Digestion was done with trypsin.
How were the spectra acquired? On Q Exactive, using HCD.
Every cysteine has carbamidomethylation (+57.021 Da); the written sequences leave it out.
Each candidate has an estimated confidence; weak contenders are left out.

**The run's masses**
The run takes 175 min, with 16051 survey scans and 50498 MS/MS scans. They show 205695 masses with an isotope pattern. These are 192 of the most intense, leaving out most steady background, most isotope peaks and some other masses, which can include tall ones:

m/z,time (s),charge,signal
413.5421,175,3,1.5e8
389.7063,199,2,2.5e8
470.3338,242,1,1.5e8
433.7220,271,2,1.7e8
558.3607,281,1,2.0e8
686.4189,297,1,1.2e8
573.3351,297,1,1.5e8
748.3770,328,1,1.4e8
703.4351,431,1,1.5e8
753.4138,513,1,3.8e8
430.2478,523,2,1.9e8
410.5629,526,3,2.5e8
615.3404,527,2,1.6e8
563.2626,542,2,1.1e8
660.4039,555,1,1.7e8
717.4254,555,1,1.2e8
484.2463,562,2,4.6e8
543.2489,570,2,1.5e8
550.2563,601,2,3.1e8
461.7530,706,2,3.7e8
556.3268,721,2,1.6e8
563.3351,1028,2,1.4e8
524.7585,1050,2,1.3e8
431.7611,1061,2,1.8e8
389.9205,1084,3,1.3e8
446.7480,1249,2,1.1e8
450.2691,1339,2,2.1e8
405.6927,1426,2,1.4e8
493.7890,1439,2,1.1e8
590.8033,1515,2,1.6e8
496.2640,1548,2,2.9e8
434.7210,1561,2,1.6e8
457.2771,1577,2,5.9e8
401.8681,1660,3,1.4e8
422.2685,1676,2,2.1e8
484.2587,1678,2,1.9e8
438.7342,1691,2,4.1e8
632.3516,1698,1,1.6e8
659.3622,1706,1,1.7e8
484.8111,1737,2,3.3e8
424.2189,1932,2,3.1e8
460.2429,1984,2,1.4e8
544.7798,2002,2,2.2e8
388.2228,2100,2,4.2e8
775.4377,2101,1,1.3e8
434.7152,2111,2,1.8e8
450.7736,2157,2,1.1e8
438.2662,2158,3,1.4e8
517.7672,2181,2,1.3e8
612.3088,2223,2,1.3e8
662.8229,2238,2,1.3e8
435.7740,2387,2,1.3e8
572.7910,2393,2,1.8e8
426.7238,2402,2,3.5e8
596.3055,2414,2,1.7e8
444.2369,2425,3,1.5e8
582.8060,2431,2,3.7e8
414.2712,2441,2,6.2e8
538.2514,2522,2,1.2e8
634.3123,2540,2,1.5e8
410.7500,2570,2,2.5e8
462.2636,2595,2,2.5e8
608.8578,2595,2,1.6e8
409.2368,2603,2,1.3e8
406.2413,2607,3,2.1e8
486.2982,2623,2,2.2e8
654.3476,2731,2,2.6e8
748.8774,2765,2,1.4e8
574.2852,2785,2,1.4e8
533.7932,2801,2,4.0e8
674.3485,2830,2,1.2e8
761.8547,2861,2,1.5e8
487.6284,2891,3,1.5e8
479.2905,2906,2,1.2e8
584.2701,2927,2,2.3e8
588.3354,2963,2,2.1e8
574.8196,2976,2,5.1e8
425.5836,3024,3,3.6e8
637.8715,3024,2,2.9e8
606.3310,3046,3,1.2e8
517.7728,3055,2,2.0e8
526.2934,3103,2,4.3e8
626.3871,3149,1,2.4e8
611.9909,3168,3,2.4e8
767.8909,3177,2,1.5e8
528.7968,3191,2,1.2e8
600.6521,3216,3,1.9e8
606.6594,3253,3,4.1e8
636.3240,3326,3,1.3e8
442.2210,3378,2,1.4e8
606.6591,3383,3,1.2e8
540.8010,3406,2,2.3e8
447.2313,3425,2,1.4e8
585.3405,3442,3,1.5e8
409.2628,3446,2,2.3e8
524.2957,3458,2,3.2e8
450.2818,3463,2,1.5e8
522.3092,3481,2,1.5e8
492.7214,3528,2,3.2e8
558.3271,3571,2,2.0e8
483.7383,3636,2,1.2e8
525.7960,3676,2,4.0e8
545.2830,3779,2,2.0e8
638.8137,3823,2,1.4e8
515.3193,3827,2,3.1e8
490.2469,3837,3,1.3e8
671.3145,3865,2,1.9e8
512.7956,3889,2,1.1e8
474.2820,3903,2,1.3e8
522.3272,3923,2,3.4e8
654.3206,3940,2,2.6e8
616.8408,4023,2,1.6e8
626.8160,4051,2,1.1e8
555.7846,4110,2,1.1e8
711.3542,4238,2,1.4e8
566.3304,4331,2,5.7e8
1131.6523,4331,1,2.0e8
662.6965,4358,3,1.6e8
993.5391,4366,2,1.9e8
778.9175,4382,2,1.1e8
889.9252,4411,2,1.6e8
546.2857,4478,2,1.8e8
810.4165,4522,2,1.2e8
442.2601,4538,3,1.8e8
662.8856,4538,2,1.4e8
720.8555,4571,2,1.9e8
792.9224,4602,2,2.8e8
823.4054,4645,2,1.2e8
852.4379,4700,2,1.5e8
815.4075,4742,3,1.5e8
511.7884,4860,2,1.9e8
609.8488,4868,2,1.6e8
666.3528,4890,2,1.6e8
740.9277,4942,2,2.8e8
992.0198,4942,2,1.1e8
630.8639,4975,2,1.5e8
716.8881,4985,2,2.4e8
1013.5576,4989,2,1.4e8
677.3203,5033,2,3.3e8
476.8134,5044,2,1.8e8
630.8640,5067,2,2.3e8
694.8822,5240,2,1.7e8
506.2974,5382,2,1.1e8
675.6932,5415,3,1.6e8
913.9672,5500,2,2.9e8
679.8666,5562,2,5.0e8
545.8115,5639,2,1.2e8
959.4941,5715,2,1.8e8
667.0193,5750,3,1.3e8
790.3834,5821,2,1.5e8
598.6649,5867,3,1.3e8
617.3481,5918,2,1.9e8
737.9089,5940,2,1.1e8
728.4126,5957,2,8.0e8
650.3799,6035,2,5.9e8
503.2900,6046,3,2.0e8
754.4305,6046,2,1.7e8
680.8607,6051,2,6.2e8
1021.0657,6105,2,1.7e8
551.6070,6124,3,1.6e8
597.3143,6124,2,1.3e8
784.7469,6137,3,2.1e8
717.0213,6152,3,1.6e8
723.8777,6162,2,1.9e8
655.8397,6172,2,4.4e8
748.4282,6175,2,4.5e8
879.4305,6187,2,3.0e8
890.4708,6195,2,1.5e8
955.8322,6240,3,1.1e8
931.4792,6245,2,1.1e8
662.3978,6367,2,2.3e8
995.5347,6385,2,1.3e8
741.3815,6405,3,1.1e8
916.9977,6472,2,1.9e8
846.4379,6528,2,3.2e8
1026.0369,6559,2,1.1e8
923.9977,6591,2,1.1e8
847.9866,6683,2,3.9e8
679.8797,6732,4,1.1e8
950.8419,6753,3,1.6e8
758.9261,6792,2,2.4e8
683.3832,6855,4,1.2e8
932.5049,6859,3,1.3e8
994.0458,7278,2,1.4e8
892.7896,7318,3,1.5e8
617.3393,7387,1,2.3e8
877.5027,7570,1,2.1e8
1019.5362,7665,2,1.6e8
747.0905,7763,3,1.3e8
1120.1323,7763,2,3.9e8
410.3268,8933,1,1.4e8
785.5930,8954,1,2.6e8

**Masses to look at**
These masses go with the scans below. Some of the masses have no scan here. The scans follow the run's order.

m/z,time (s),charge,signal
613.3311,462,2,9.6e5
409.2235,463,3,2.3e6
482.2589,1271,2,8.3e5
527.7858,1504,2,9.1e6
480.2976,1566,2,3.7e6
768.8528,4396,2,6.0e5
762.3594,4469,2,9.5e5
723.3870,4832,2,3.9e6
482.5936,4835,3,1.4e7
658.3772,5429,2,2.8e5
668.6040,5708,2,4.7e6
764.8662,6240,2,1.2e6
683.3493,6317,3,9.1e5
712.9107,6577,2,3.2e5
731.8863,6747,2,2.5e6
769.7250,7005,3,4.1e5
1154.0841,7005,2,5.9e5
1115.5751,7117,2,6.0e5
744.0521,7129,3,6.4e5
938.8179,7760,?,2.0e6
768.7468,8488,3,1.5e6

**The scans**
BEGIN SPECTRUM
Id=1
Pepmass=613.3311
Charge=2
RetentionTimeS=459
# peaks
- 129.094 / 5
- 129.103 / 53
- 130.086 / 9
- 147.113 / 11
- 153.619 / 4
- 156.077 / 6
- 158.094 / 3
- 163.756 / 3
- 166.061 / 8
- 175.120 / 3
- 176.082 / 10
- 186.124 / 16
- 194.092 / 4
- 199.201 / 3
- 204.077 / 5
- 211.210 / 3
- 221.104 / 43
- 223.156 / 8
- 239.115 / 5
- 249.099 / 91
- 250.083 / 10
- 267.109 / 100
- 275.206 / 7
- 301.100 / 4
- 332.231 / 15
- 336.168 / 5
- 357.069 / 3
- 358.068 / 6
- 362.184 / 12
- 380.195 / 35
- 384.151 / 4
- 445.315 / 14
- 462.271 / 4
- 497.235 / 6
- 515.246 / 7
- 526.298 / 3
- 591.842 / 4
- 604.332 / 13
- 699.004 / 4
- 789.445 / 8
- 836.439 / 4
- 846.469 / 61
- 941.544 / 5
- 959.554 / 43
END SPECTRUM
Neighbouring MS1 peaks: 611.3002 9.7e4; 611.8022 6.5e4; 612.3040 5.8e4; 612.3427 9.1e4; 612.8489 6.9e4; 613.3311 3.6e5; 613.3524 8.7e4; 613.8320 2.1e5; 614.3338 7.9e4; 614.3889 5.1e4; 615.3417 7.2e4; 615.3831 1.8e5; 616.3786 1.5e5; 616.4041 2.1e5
Ion assignments:
y1+	147.113
y2+	275.206
y3+	332.231
y4+	445.315
y8+	789.445
y9+	846.469
y10+	959.554
b2+	267.109
b3+	380.195
y1-H2O+	129.103
y1-NH3+	130.086
y10-H2O+	941.544
b2-H2O+	249.099
b3-H2O+	362.184
a2+	239.115
precursor-H2O++	604.332
int GK	186.124
Peptide: EHIGGGTELGKK
Reliability: 99%

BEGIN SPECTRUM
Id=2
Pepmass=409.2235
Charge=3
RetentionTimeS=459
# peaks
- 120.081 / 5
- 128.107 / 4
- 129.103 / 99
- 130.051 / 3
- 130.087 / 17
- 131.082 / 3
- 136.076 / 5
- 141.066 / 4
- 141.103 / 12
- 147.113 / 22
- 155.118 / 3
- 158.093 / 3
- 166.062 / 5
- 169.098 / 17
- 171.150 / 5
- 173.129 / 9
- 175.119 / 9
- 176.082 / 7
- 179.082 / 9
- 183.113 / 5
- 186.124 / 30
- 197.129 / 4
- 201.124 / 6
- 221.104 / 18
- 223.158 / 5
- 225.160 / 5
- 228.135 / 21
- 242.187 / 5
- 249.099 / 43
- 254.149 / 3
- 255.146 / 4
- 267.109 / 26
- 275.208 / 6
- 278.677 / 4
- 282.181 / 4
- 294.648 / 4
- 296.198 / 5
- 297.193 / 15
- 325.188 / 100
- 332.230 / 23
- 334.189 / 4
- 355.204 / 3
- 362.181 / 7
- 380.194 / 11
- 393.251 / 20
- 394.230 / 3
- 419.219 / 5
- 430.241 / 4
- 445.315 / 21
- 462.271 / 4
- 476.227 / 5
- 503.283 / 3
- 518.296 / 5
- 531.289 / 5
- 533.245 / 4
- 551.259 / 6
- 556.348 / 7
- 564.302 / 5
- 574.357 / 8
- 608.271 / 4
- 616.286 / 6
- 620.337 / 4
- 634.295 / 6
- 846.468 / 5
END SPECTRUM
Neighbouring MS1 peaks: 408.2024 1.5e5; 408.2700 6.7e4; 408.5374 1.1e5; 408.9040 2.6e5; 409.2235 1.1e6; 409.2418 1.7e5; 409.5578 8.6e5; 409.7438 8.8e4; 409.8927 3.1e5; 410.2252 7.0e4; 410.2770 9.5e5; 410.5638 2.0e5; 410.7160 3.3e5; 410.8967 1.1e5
The same neutral mass as scan 1, in a different charge state and at about the same time. Recurring here: that scan's b2+, b3+, y1+, y2+, y3+, y4+ and y9+.
Ion assignments:
y1+	147.113
y2+	275.208
y3+	332.230
y4+	445.315
y4++	223.158
y5+	574.357
y9+	846.468
b2+	267.109
b3+	380.194
b6+	551.259
b10++	476.227
y1-H2O+	129.103
y1-NH3+	130.087
y5-H2O+	556.348
y5-H2O++	278.677
b2-H2O+	249.099
b3-H2O+	362.181
b6-H2O+	533.245
b7-H2O+	634.295
int IGG	228.135
Peptide: EHIGGGTELGKK
Reliability: 99%

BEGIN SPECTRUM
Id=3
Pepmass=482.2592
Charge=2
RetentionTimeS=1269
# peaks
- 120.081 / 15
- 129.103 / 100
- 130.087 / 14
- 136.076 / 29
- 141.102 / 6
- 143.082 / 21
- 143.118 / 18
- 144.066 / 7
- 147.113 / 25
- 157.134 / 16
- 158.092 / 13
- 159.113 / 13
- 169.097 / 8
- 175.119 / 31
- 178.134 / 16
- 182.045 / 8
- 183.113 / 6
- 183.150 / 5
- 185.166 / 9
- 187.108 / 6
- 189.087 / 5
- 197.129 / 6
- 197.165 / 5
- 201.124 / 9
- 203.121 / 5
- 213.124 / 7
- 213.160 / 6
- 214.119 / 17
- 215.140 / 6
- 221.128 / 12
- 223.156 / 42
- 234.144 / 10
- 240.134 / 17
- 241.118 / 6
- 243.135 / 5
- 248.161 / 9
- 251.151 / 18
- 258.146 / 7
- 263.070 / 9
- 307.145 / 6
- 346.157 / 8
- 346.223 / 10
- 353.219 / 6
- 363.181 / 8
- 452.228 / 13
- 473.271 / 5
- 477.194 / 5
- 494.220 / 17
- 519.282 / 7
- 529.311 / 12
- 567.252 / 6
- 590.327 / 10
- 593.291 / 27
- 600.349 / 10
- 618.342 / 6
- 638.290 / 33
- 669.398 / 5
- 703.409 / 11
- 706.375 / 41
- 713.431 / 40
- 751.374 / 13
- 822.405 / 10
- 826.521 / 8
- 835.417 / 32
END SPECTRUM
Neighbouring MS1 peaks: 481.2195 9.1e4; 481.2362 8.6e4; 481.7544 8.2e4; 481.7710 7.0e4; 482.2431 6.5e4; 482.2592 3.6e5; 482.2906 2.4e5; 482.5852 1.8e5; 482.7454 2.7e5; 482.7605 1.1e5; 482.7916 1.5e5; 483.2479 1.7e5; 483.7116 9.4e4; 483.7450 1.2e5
Ion assignments:
y1+	175.119
y3+	363.181
y4+	494.220
y5+	593.291
y6+	706.375
y7+	835.417
b2+	258.146
y1-NH3+	158.092
y3-NH3+	346.157
y4-NH3+	477.194
b2-H2O+	240.134
b2-NH3+	241.118
b3-H2O+	353.219
Peptide: KEIVMMGR
Reliability: 99%

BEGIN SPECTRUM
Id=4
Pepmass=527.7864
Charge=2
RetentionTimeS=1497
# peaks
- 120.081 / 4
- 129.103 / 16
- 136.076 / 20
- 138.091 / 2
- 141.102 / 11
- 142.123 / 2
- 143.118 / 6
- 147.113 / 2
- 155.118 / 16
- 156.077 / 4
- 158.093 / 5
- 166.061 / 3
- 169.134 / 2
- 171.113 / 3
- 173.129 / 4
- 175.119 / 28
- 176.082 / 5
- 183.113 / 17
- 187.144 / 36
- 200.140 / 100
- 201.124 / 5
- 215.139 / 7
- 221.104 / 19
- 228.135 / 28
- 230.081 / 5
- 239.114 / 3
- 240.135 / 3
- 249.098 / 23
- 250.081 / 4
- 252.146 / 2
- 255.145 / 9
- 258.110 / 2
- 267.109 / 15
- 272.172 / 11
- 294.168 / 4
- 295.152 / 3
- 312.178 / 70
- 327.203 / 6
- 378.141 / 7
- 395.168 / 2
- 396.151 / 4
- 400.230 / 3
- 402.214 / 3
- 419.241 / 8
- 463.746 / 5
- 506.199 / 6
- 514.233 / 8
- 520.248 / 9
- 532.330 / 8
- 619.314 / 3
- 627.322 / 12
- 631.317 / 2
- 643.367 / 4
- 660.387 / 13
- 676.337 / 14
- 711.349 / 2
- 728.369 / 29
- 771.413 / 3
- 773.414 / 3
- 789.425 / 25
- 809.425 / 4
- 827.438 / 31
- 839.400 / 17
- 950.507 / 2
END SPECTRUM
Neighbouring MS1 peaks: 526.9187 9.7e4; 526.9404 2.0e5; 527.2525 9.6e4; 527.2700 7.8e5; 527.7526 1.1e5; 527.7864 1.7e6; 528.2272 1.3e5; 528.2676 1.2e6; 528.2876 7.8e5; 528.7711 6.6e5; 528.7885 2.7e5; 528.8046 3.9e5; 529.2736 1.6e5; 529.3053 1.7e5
Ion assignments:
y1+	175.119
y2+	312.178
y4+	514.233
y5+	627.322
y6+	728.369
y7+	827.438
b2+	228.135
b3+	327.203
y1-NH3+	158.093
y2-H2O+	294.168
y2-NH3+	295.152
y6-NH3+	711.349
y7-H2O+	809.425
a2+	200.140
int VT-CO	173.129
int VT-H2O	183.113
int TL-CO	187.144
int VT	201.124
int TL	215.139
Peptide: NIVTLSDHR
Reliability: 99%

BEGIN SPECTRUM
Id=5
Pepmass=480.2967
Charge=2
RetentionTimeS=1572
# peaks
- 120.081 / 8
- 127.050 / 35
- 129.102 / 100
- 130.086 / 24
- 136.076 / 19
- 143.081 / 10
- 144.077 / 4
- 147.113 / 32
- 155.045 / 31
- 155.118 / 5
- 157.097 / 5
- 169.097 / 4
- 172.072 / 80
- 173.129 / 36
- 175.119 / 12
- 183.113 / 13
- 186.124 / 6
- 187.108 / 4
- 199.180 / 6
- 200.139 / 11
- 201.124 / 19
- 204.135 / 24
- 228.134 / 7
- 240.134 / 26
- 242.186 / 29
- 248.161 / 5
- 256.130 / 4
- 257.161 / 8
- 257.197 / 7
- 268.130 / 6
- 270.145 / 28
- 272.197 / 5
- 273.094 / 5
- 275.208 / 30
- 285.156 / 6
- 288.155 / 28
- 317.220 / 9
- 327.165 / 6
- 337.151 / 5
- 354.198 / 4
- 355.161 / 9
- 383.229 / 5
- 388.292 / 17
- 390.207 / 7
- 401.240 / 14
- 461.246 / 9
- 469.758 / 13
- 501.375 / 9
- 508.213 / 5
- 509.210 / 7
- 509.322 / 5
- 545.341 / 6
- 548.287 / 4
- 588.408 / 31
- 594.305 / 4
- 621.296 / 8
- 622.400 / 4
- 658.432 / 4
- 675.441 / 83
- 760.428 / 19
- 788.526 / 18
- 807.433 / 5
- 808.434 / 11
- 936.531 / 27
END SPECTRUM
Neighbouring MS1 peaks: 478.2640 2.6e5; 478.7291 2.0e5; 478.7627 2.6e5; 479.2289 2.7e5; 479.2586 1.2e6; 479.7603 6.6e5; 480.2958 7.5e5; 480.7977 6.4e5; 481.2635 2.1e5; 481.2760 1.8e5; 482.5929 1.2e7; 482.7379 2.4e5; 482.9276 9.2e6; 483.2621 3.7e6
Ion assignments:
y1+	147.113
y2+	275.208
y3+	388.292
y4+	501.375
y5+	588.408
y6+	675.441
y7+	788.526
b2+	172.072
b3+	285.156
y1-H2O+	129.102
y1-NH3+	130.086
y2-H2O+	257.197
b2-NH3+	155.045
b3-NH3+	268.130
b4-NH3+	355.161
a2+	144.077
a3+	257.161
int LSS-H2O	270.145
int LSS	288.155
int LSSI	401.240
Peptide: GNLSSILKK
Reliability: 99%

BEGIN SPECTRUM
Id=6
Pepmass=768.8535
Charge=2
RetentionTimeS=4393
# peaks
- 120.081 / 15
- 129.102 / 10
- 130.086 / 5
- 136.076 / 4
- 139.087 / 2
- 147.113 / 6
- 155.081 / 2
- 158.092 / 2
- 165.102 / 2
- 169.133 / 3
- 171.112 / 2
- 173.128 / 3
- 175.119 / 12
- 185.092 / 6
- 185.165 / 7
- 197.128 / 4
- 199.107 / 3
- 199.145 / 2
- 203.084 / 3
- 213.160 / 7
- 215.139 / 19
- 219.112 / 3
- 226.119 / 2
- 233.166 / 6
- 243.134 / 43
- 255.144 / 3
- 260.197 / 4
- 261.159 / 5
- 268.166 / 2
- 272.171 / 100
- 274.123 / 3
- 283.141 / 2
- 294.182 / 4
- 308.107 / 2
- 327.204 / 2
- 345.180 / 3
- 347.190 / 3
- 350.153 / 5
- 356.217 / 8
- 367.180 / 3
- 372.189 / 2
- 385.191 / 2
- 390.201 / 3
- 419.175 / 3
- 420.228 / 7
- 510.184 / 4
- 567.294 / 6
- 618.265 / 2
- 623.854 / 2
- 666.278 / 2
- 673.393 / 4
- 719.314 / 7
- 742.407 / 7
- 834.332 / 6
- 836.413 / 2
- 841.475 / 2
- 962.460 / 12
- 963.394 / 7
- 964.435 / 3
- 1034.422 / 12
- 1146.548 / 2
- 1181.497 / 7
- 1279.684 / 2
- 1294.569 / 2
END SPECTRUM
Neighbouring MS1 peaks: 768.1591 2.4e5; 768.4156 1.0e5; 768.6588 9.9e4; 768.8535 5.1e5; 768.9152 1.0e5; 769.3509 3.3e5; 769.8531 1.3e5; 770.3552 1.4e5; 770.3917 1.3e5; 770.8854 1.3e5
Ion assignments:
y1+	175.119
y2+	272.171
y5+	618.265
y6+	719.314
y7+	834.332
y9+	1034.422
y10+	1181.497
y11+	1294.569
b2+	243.134
b3+	356.217
y1-NH3+	158.092
y2-NH3+	255.144
a2+	215.139
int FA	219.112
int LF-CO	233.166
int LF	261.159
int ELF-H2O	372.189
int ELF	390.201
imm(F)	120.081
Peptide: IELFAEDTACDPR
Reliability: 99%

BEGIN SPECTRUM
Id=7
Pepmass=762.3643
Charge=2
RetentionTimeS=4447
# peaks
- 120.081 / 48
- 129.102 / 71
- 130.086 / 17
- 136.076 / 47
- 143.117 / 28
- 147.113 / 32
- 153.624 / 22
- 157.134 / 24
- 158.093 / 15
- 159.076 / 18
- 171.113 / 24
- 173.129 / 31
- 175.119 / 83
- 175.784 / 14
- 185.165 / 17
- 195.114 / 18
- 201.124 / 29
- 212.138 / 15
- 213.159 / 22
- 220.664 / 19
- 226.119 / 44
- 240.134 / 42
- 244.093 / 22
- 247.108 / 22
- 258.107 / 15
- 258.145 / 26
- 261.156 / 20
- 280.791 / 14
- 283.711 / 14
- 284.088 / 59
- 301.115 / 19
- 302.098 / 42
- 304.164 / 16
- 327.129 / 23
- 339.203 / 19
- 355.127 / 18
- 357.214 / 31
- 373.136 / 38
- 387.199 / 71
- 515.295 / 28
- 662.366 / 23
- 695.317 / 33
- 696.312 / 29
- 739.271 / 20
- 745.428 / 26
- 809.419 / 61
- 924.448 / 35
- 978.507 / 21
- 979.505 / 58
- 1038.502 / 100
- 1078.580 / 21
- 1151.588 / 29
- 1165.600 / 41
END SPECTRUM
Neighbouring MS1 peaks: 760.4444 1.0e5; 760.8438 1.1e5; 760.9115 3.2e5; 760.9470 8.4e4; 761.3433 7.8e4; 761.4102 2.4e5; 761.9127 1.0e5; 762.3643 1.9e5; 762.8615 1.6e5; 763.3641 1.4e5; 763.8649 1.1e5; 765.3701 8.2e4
Ion assignments:
y1+	175.119
y3+	387.199
y4+	515.295
y5+	662.366
y7+	924.448
y8+	1038.502
y9+	1151.588
b3+	302.098
b4+	373.136
y1-NH3+	158.093
b3-H2O+	284.088
b4-H2O+	355.127
a2+	159.076
int GDA	244.093
imm(F)	120.081
Peptide: EGDAINDFFKPDR
Reliability: 90%

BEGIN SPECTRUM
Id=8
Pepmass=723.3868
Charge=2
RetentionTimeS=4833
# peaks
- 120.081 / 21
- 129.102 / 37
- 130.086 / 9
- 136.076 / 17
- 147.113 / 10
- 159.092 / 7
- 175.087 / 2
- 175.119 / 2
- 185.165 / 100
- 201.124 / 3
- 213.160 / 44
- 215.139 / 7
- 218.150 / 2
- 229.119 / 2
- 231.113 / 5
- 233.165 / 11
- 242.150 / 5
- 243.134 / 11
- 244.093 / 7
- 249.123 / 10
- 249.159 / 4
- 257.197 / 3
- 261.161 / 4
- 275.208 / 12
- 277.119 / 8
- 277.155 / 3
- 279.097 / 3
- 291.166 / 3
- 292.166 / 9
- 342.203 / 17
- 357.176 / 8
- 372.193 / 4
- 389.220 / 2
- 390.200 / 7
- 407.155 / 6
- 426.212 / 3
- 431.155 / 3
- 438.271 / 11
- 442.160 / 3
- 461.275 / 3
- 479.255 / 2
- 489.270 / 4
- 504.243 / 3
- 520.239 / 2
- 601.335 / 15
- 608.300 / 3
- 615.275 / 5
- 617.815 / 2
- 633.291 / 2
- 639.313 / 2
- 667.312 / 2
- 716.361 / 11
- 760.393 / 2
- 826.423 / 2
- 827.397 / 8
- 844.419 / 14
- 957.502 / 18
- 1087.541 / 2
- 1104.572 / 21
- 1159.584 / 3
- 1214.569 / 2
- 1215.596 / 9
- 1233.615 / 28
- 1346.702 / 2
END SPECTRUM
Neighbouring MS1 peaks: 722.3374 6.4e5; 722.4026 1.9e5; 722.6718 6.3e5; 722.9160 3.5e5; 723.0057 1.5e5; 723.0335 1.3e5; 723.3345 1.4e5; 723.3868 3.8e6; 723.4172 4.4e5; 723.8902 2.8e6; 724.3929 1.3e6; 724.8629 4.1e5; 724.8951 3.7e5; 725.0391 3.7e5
Ion assignments:
y1+	147.113
y2+	275.208
y3+	438.271
y4+	601.335
y5+	716.361
y6+	844.419
y7+	957.502
y7++	479.255
y8+	1104.572
y9+	1233.615
y10+	1346.702
b2+	213.160
b3+	342.203
b4+	489.270
y1-H2O+	129.102
y1-NH3+	130.086
y2-H2O+	257.197
y6-NH3+	827.397
y8-NH3+	1087.541
y9-H2O+	1215.596
y9-H2O++	608.300
a2+	185.165
a4+	461.275
int IE-CO	215.139
int FL-CO	233.165
int LQ	242.150
int IE	243.134
int QD	244.093
int EF-CO	249.123
int FL	261.161
int EF	277.119
int DY	279.097
int YK	292.166
int LQD	357.176
int IEF-H2O	372.193
int FLQ	389.220
int IEF	390.200
int QDY	407.155
int DYY	442.160
int FLQD	504.243
int LQDY	520.239
imm(F)	120.081
imm(Y)	136.076
Peptide: VIEFLQDYYKK
Reliability: 99%

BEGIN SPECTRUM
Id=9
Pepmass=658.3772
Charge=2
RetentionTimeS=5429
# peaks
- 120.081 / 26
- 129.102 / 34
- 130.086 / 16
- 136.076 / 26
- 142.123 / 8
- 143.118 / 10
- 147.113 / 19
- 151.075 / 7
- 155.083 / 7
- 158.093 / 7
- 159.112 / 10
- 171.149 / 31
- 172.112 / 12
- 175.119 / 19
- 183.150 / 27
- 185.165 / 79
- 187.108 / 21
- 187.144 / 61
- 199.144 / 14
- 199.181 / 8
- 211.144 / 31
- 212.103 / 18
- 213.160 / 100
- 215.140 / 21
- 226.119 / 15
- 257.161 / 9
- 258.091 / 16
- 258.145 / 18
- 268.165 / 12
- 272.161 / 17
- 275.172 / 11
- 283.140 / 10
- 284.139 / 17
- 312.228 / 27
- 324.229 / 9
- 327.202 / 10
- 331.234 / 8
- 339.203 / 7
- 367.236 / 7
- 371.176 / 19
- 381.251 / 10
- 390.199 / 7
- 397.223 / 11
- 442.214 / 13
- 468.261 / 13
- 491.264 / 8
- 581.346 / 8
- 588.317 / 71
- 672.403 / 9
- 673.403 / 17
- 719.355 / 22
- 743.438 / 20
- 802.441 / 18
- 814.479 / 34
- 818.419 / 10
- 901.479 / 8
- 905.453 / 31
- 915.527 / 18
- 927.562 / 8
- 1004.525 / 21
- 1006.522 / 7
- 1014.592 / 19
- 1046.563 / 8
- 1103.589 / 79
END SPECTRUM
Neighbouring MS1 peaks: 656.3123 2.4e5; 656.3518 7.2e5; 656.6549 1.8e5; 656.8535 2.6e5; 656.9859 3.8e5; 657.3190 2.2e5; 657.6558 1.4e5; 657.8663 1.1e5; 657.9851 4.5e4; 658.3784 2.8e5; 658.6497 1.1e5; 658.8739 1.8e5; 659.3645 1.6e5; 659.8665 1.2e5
Ion assignments:
y1+	147.113
y3+	331.234
y4+	491.264
y5+	588.317
y6+	719.355
y7+	818.419
y8+	905.453
y9+	1004.525
y10+	1103.589
b2+	213.160
b3+	312.228
y1-H2O+	129.102
y1-NH3+	130.086
a2+	185.165
int PCL	371.176
int PCLA	442.214
Peptide: LVVVSVMPCLAK
Reliability: 99%
Likely also present: TIGMIELNSIAR, charge 2, m/z 659.36; its peaks: y1+ 175.119, b2+ 215.140, b3+ 272.161, y6+ 673.403, y7+ 802.441, y8+ 915.527, y9+ 1046.563

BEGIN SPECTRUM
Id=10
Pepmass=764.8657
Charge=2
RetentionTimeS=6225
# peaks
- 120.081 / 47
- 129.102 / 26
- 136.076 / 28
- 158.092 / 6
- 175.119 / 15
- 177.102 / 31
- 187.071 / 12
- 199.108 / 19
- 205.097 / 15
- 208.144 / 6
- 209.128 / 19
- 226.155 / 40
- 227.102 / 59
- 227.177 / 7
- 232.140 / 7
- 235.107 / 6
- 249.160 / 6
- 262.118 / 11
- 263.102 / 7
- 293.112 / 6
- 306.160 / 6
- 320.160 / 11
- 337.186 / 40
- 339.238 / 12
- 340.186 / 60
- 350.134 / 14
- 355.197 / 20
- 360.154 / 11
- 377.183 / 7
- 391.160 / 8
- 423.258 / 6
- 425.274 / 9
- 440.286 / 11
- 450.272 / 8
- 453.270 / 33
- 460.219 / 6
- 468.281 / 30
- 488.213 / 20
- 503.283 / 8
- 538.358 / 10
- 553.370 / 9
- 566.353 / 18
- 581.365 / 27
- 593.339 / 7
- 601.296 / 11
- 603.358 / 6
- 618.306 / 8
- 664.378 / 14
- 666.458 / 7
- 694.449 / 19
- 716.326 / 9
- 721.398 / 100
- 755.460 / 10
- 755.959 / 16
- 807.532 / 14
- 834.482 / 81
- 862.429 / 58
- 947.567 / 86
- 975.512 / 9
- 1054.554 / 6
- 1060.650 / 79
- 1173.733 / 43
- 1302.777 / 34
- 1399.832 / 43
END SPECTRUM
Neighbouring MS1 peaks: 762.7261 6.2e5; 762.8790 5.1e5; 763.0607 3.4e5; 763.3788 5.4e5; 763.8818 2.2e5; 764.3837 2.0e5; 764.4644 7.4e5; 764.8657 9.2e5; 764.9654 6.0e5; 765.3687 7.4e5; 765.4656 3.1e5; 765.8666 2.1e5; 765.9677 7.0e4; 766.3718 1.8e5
Ion assignments:
y4+	503.283
y5+	618.306
y7+	862.429
y8+	975.512
b2+	205.097
b3+	262.118
b4+	391.160
y1-H2O+	129.102
a2+	177.102
imm(F)	120.081
imm(Y)	136.076
Peptide: GFGEYIPFDQIDK
Reliability: 85%
Likely also present: KPEILLIGATFIGR, charge 2, m/z 764.46; its peaks: y1+ 175.119, b2+ 226.155, y2+ 232.140, b3+ 355.197, b4+ 468.281, b5+ 581.365, y5+ 593.339, y6+ 664.378, b6+ 694.449, y7+ 721.398, b7+ 807.532, y8+ 834.482, y9+ 947.567, y10+ 1060.650, y11+ 1173.733, y12+ 1302.777, y13+ 1399.832

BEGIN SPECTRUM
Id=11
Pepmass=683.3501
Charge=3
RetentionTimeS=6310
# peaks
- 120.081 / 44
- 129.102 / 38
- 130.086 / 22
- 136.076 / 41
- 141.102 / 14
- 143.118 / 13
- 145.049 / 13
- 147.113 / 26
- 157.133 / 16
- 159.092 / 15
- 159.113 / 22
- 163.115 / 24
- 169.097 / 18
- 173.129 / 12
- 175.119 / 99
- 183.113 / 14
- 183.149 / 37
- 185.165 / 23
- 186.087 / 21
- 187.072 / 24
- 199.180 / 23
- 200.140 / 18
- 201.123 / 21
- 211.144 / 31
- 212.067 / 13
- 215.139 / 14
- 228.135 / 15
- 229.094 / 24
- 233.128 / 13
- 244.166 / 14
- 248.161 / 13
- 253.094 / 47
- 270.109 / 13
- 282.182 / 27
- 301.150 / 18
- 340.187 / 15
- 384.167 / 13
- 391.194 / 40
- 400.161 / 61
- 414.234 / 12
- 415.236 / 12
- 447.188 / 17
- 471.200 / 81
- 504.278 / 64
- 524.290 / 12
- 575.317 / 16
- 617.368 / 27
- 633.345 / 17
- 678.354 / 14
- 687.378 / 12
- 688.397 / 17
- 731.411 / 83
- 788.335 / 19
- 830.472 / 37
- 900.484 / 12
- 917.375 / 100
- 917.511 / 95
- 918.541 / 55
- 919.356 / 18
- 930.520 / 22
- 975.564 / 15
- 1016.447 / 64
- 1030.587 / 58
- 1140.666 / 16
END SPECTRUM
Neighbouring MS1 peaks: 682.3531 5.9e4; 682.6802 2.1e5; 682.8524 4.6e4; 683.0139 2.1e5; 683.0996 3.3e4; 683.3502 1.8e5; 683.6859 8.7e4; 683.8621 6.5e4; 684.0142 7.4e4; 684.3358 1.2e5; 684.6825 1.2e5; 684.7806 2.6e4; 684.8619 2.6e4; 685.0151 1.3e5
Ion assignments:
y1+	175.119
y3+	391.194
y4+	504.278
y5+	617.368
y6+	731.411
y7+	830.472
y8+	917.511
y9+	1030.587
b2+	253.094
b3+	400.161
b4+	471.200
b7+	788.335
b8+	917.375
b9+	1016.447
y8-NH3+	900.484
int AP-CO	141.102
int AP	169.097
int IS-CO	173.129
int IS-H2O	183.113
int GE	187.072
int NL-CO	200.140
int IS	201.123
int IT	215.139
int NL	228.135
int SVN	301.150
int ISVN	414.234
int PYGE	447.188
imm(F)	120.081
imm(Y)	136.076
Peptide: DHFAPYGEVISVNLITDR via the M+2 peak
Reliability: 99%

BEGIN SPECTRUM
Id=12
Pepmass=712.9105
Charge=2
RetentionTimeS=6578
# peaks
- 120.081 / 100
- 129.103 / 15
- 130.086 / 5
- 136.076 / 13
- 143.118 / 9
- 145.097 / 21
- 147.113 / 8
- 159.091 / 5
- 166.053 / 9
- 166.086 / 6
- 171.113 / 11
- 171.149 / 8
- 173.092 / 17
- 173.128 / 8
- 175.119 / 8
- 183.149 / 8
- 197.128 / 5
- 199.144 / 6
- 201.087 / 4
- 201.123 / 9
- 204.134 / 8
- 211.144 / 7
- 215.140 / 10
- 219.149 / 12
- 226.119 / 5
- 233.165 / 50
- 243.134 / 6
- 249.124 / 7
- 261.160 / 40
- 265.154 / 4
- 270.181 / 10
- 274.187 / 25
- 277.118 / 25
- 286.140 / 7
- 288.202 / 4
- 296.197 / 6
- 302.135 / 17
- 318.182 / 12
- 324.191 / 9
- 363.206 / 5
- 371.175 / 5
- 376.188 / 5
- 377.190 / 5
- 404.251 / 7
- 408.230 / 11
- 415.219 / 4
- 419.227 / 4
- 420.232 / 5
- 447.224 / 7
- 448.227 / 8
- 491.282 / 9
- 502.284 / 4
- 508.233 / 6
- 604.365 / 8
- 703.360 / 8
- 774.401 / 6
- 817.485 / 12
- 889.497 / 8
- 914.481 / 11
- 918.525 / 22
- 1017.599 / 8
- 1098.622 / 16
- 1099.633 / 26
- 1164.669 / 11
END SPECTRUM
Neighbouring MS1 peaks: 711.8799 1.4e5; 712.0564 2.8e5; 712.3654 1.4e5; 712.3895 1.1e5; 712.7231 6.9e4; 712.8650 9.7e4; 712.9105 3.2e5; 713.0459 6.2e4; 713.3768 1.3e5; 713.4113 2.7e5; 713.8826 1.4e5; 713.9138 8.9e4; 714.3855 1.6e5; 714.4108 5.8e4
Ion assignments:
y1+	147.113
y2+	204.134
y4+	404.251
y5+	491.282
y6+	604.365
y9+	817.485
y10+	918.525
y11+	1017.599
y12+	1164.669
b2+	261.160
b3+	408.230
y1-H2O+	129.103
y1-NH3+	130.086
a2+	233.165
int GVL	270.181
imm(F)	120.081
Peptide: FIFVTGGVLSSLGK
Reliability: 99%

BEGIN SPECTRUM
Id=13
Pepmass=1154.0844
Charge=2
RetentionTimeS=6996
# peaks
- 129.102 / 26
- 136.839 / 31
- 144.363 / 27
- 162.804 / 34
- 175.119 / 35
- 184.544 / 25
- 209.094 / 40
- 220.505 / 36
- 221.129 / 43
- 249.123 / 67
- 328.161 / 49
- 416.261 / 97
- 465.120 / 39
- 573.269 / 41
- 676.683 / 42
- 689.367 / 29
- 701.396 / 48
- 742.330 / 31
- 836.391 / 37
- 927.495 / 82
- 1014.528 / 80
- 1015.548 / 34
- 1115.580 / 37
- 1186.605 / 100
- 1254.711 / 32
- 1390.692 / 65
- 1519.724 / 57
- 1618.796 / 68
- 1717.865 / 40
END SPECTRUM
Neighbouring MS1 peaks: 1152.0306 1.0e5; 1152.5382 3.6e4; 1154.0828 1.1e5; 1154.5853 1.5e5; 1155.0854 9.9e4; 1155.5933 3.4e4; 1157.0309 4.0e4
Ion assignments:
y1+	175.119
y3+	416.261
y6+	701.396
y8+	927.495
y9+	1014.528
y10+	1115.580
y11+	1186.605
y13+	1390.692
y14+	1519.724
y15+	1618.796
y16+	1717.865
b2+	249.123
b6+	689.367
b5-NH3+	573.269
a2+	221.129
int NNV	328.161
Peptide: TFINNVVEGFATSPEGIDQLR
Reliability: 99%

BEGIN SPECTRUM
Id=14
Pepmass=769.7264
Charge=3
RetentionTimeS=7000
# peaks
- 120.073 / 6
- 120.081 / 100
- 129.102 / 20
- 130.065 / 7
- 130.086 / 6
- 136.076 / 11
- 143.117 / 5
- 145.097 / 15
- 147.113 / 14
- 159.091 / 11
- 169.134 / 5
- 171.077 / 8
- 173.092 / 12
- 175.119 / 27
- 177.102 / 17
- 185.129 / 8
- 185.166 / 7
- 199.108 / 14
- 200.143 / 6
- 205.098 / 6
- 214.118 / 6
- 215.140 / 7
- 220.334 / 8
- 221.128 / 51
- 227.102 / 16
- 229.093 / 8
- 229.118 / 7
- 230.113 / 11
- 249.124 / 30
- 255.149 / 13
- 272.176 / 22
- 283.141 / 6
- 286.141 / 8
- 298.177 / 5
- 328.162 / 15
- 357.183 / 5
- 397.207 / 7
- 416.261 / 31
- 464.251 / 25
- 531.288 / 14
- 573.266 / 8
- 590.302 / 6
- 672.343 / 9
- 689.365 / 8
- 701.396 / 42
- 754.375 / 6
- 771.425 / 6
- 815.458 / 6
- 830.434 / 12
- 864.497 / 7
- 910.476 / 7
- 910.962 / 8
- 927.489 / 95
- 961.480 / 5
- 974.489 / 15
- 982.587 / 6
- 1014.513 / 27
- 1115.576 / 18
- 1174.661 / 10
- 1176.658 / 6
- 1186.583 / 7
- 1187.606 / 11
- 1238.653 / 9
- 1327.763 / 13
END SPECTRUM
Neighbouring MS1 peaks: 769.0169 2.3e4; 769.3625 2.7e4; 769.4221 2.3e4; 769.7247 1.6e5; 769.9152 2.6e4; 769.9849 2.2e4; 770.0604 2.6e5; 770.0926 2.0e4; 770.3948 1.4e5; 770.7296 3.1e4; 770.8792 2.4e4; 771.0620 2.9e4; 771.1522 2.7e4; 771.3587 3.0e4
Same neutral mass as scan 13, in a different charge state and at about the same time. Recurring here: scan 13's b6+, y1+, y3+, y6+, y8+, y9+, y10+ and y11+.
Ion assignments:
y1+	175.119
y3+	416.261
y4+	531.288
y6+	701.396
y7+	830.434
y8+	927.489
y8++	464.251
y9+	1014.513
y10+	1115.576
y11+	1186.583
b2+	249.124
b5+	590.302
b6+	689.365
b9+	974.489
y8-NH3+	910.476
b5-NH3+	573.266
b6-NH3+	672.343
a2+	221.128
int AT-CO	145.097
int AT	173.092
int GF-CO	177.102
int PE-CO	199.108
int GF	205.098
int NV	214.118
int PE	227.102
int NN	229.093
int VE	229.118
int VEG	286.141
int NNV	328.162
int PEGI	397.207
imm(F)	120.081
Peptide: TFINNVVEGFATSPEGIDQLR
Reliability: 99%

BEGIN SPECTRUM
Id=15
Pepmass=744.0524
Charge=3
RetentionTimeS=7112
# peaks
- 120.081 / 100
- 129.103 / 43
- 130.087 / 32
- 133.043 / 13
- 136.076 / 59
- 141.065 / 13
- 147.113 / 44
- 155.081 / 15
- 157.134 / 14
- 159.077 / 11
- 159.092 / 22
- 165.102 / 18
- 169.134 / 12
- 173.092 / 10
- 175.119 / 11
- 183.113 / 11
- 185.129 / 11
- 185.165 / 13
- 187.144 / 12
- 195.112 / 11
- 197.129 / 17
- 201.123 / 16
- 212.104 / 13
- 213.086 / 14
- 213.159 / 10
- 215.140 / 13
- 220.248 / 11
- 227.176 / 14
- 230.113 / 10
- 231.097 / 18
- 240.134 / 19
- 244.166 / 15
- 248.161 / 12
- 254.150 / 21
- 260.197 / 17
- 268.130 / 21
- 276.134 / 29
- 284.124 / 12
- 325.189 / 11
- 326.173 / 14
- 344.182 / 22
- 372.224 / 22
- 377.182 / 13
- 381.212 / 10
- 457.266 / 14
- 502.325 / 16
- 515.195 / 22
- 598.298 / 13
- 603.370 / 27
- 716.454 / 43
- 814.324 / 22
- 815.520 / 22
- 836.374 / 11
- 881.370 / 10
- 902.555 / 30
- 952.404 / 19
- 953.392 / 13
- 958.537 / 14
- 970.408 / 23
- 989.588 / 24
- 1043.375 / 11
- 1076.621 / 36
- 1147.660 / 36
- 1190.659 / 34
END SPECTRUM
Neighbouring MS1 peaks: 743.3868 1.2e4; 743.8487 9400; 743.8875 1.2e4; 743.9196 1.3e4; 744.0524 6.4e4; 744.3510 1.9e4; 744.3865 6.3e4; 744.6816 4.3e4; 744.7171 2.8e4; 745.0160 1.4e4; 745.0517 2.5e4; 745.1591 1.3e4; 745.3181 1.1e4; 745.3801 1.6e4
Ion assignments:
y1+	147.113
y2+	260.197
y3++	187.144
y4+	502.325
y5+	603.370
y6+	716.454
y7+	815.520
y8+	902.555
y9+	989.588
y10+	1076.621
y11+	1147.660
b2+	276.134
b3+	377.182
b9+	970.408
y1-H2O+	129.103
y1-NH3+	130.087
b9-H2O+	952.404
int AS-H2O	141.065
int AI-CO	157.134
int AS	159.077
int AI	185.129
int VL-CO	185.165
int LT-H2O	197.129
int QT-H2O	212.104
int TE-H2O	213.086
int VL	213.159
int LT	215.140
int LL	227.176
int QT	230.113
int TE	231.097
int LTE-H2O	326.173
int LTE	344.182
int LTEL	457.266
imm(F)	120.081
imm(C(cam))	133.043
Peptide: FQTFGCASAIASSSVLTELLK
Reliability: 99%

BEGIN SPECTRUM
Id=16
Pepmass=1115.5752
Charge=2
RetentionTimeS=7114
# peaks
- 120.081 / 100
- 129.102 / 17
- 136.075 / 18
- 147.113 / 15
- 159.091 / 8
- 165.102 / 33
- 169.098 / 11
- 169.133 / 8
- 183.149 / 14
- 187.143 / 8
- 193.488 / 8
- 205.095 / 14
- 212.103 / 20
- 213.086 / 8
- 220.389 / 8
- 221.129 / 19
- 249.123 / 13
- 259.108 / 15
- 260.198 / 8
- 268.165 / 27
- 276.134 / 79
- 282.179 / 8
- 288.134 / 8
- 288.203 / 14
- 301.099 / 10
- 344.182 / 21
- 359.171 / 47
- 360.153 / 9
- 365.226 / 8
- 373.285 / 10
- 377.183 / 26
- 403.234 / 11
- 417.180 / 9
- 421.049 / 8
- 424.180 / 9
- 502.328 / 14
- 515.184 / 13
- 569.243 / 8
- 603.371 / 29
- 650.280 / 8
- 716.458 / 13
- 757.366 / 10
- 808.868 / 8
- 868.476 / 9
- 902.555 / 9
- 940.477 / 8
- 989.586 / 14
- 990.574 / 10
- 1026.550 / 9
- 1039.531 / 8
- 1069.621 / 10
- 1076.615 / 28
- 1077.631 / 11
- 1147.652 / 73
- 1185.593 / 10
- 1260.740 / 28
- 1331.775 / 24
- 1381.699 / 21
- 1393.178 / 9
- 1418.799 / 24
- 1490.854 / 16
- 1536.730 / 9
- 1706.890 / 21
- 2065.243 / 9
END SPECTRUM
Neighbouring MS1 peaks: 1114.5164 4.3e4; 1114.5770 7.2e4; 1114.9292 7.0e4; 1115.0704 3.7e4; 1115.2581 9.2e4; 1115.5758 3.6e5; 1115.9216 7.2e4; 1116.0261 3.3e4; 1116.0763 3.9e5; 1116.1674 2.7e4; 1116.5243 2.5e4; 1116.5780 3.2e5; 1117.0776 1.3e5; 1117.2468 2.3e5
Same neutral mass as scan 15, at another charge and at about the same time. The peaks in common include that scan's y2+, y4+, y5+, y6+, y8+, y9+, y10+ and y11+.
Ion assignments:
y1+	147.113
y2+	260.198
y3+	373.285
y4+	502.328
y5+	603.371
y6+	716.458
y8+	902.555
y9+	989.586
y10+	1076.615
y11+	1147.652
y12+	1260.740
y13+	1331.775
y14+	1418.799
y17+	1706.890
b2+	276.134
b3+	377.183
y1-H2O+	129.102
b2-NH3+	259.108
b3-H2O+	359.171
b3-NH3+	360.153
int FG	205.095
int TF-CO	221.129
int TF	249.123
int LTE	344.182
imm(F)	120.081
Peptide: FQTFGCASAIASSSVLTELLK
Reliability: 99%

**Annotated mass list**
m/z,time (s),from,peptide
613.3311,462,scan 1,EHIGGGTELGKK
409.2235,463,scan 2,EHIGGGTELGKK
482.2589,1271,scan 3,KEIVMMGR
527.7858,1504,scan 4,NIVTLSDHR
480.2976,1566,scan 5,GNLSSILKK
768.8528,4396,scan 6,IELFAEDTACDPR
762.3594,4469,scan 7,EGDAINDFFKPDR
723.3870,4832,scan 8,VIEFLQDYYKK
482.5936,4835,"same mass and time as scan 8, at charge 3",VIEFLQDYYKK
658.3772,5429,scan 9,LVVVSVMPCLAK
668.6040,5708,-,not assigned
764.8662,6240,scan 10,GFGEYIPFDQIDK
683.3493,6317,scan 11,DHFAPYGEVISVNLITDR via the M+2 peak
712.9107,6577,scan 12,FIFVTGGVLSSLGK
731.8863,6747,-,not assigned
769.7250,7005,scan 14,TFINNVVEGFATSPEGIDQLR
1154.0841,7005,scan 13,TFINNVVEGFATSPEGIDQLR
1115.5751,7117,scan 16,FQTFGCASAIASSSVLTELLK
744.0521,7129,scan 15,FQTFGCASAIASSSVLTELLK
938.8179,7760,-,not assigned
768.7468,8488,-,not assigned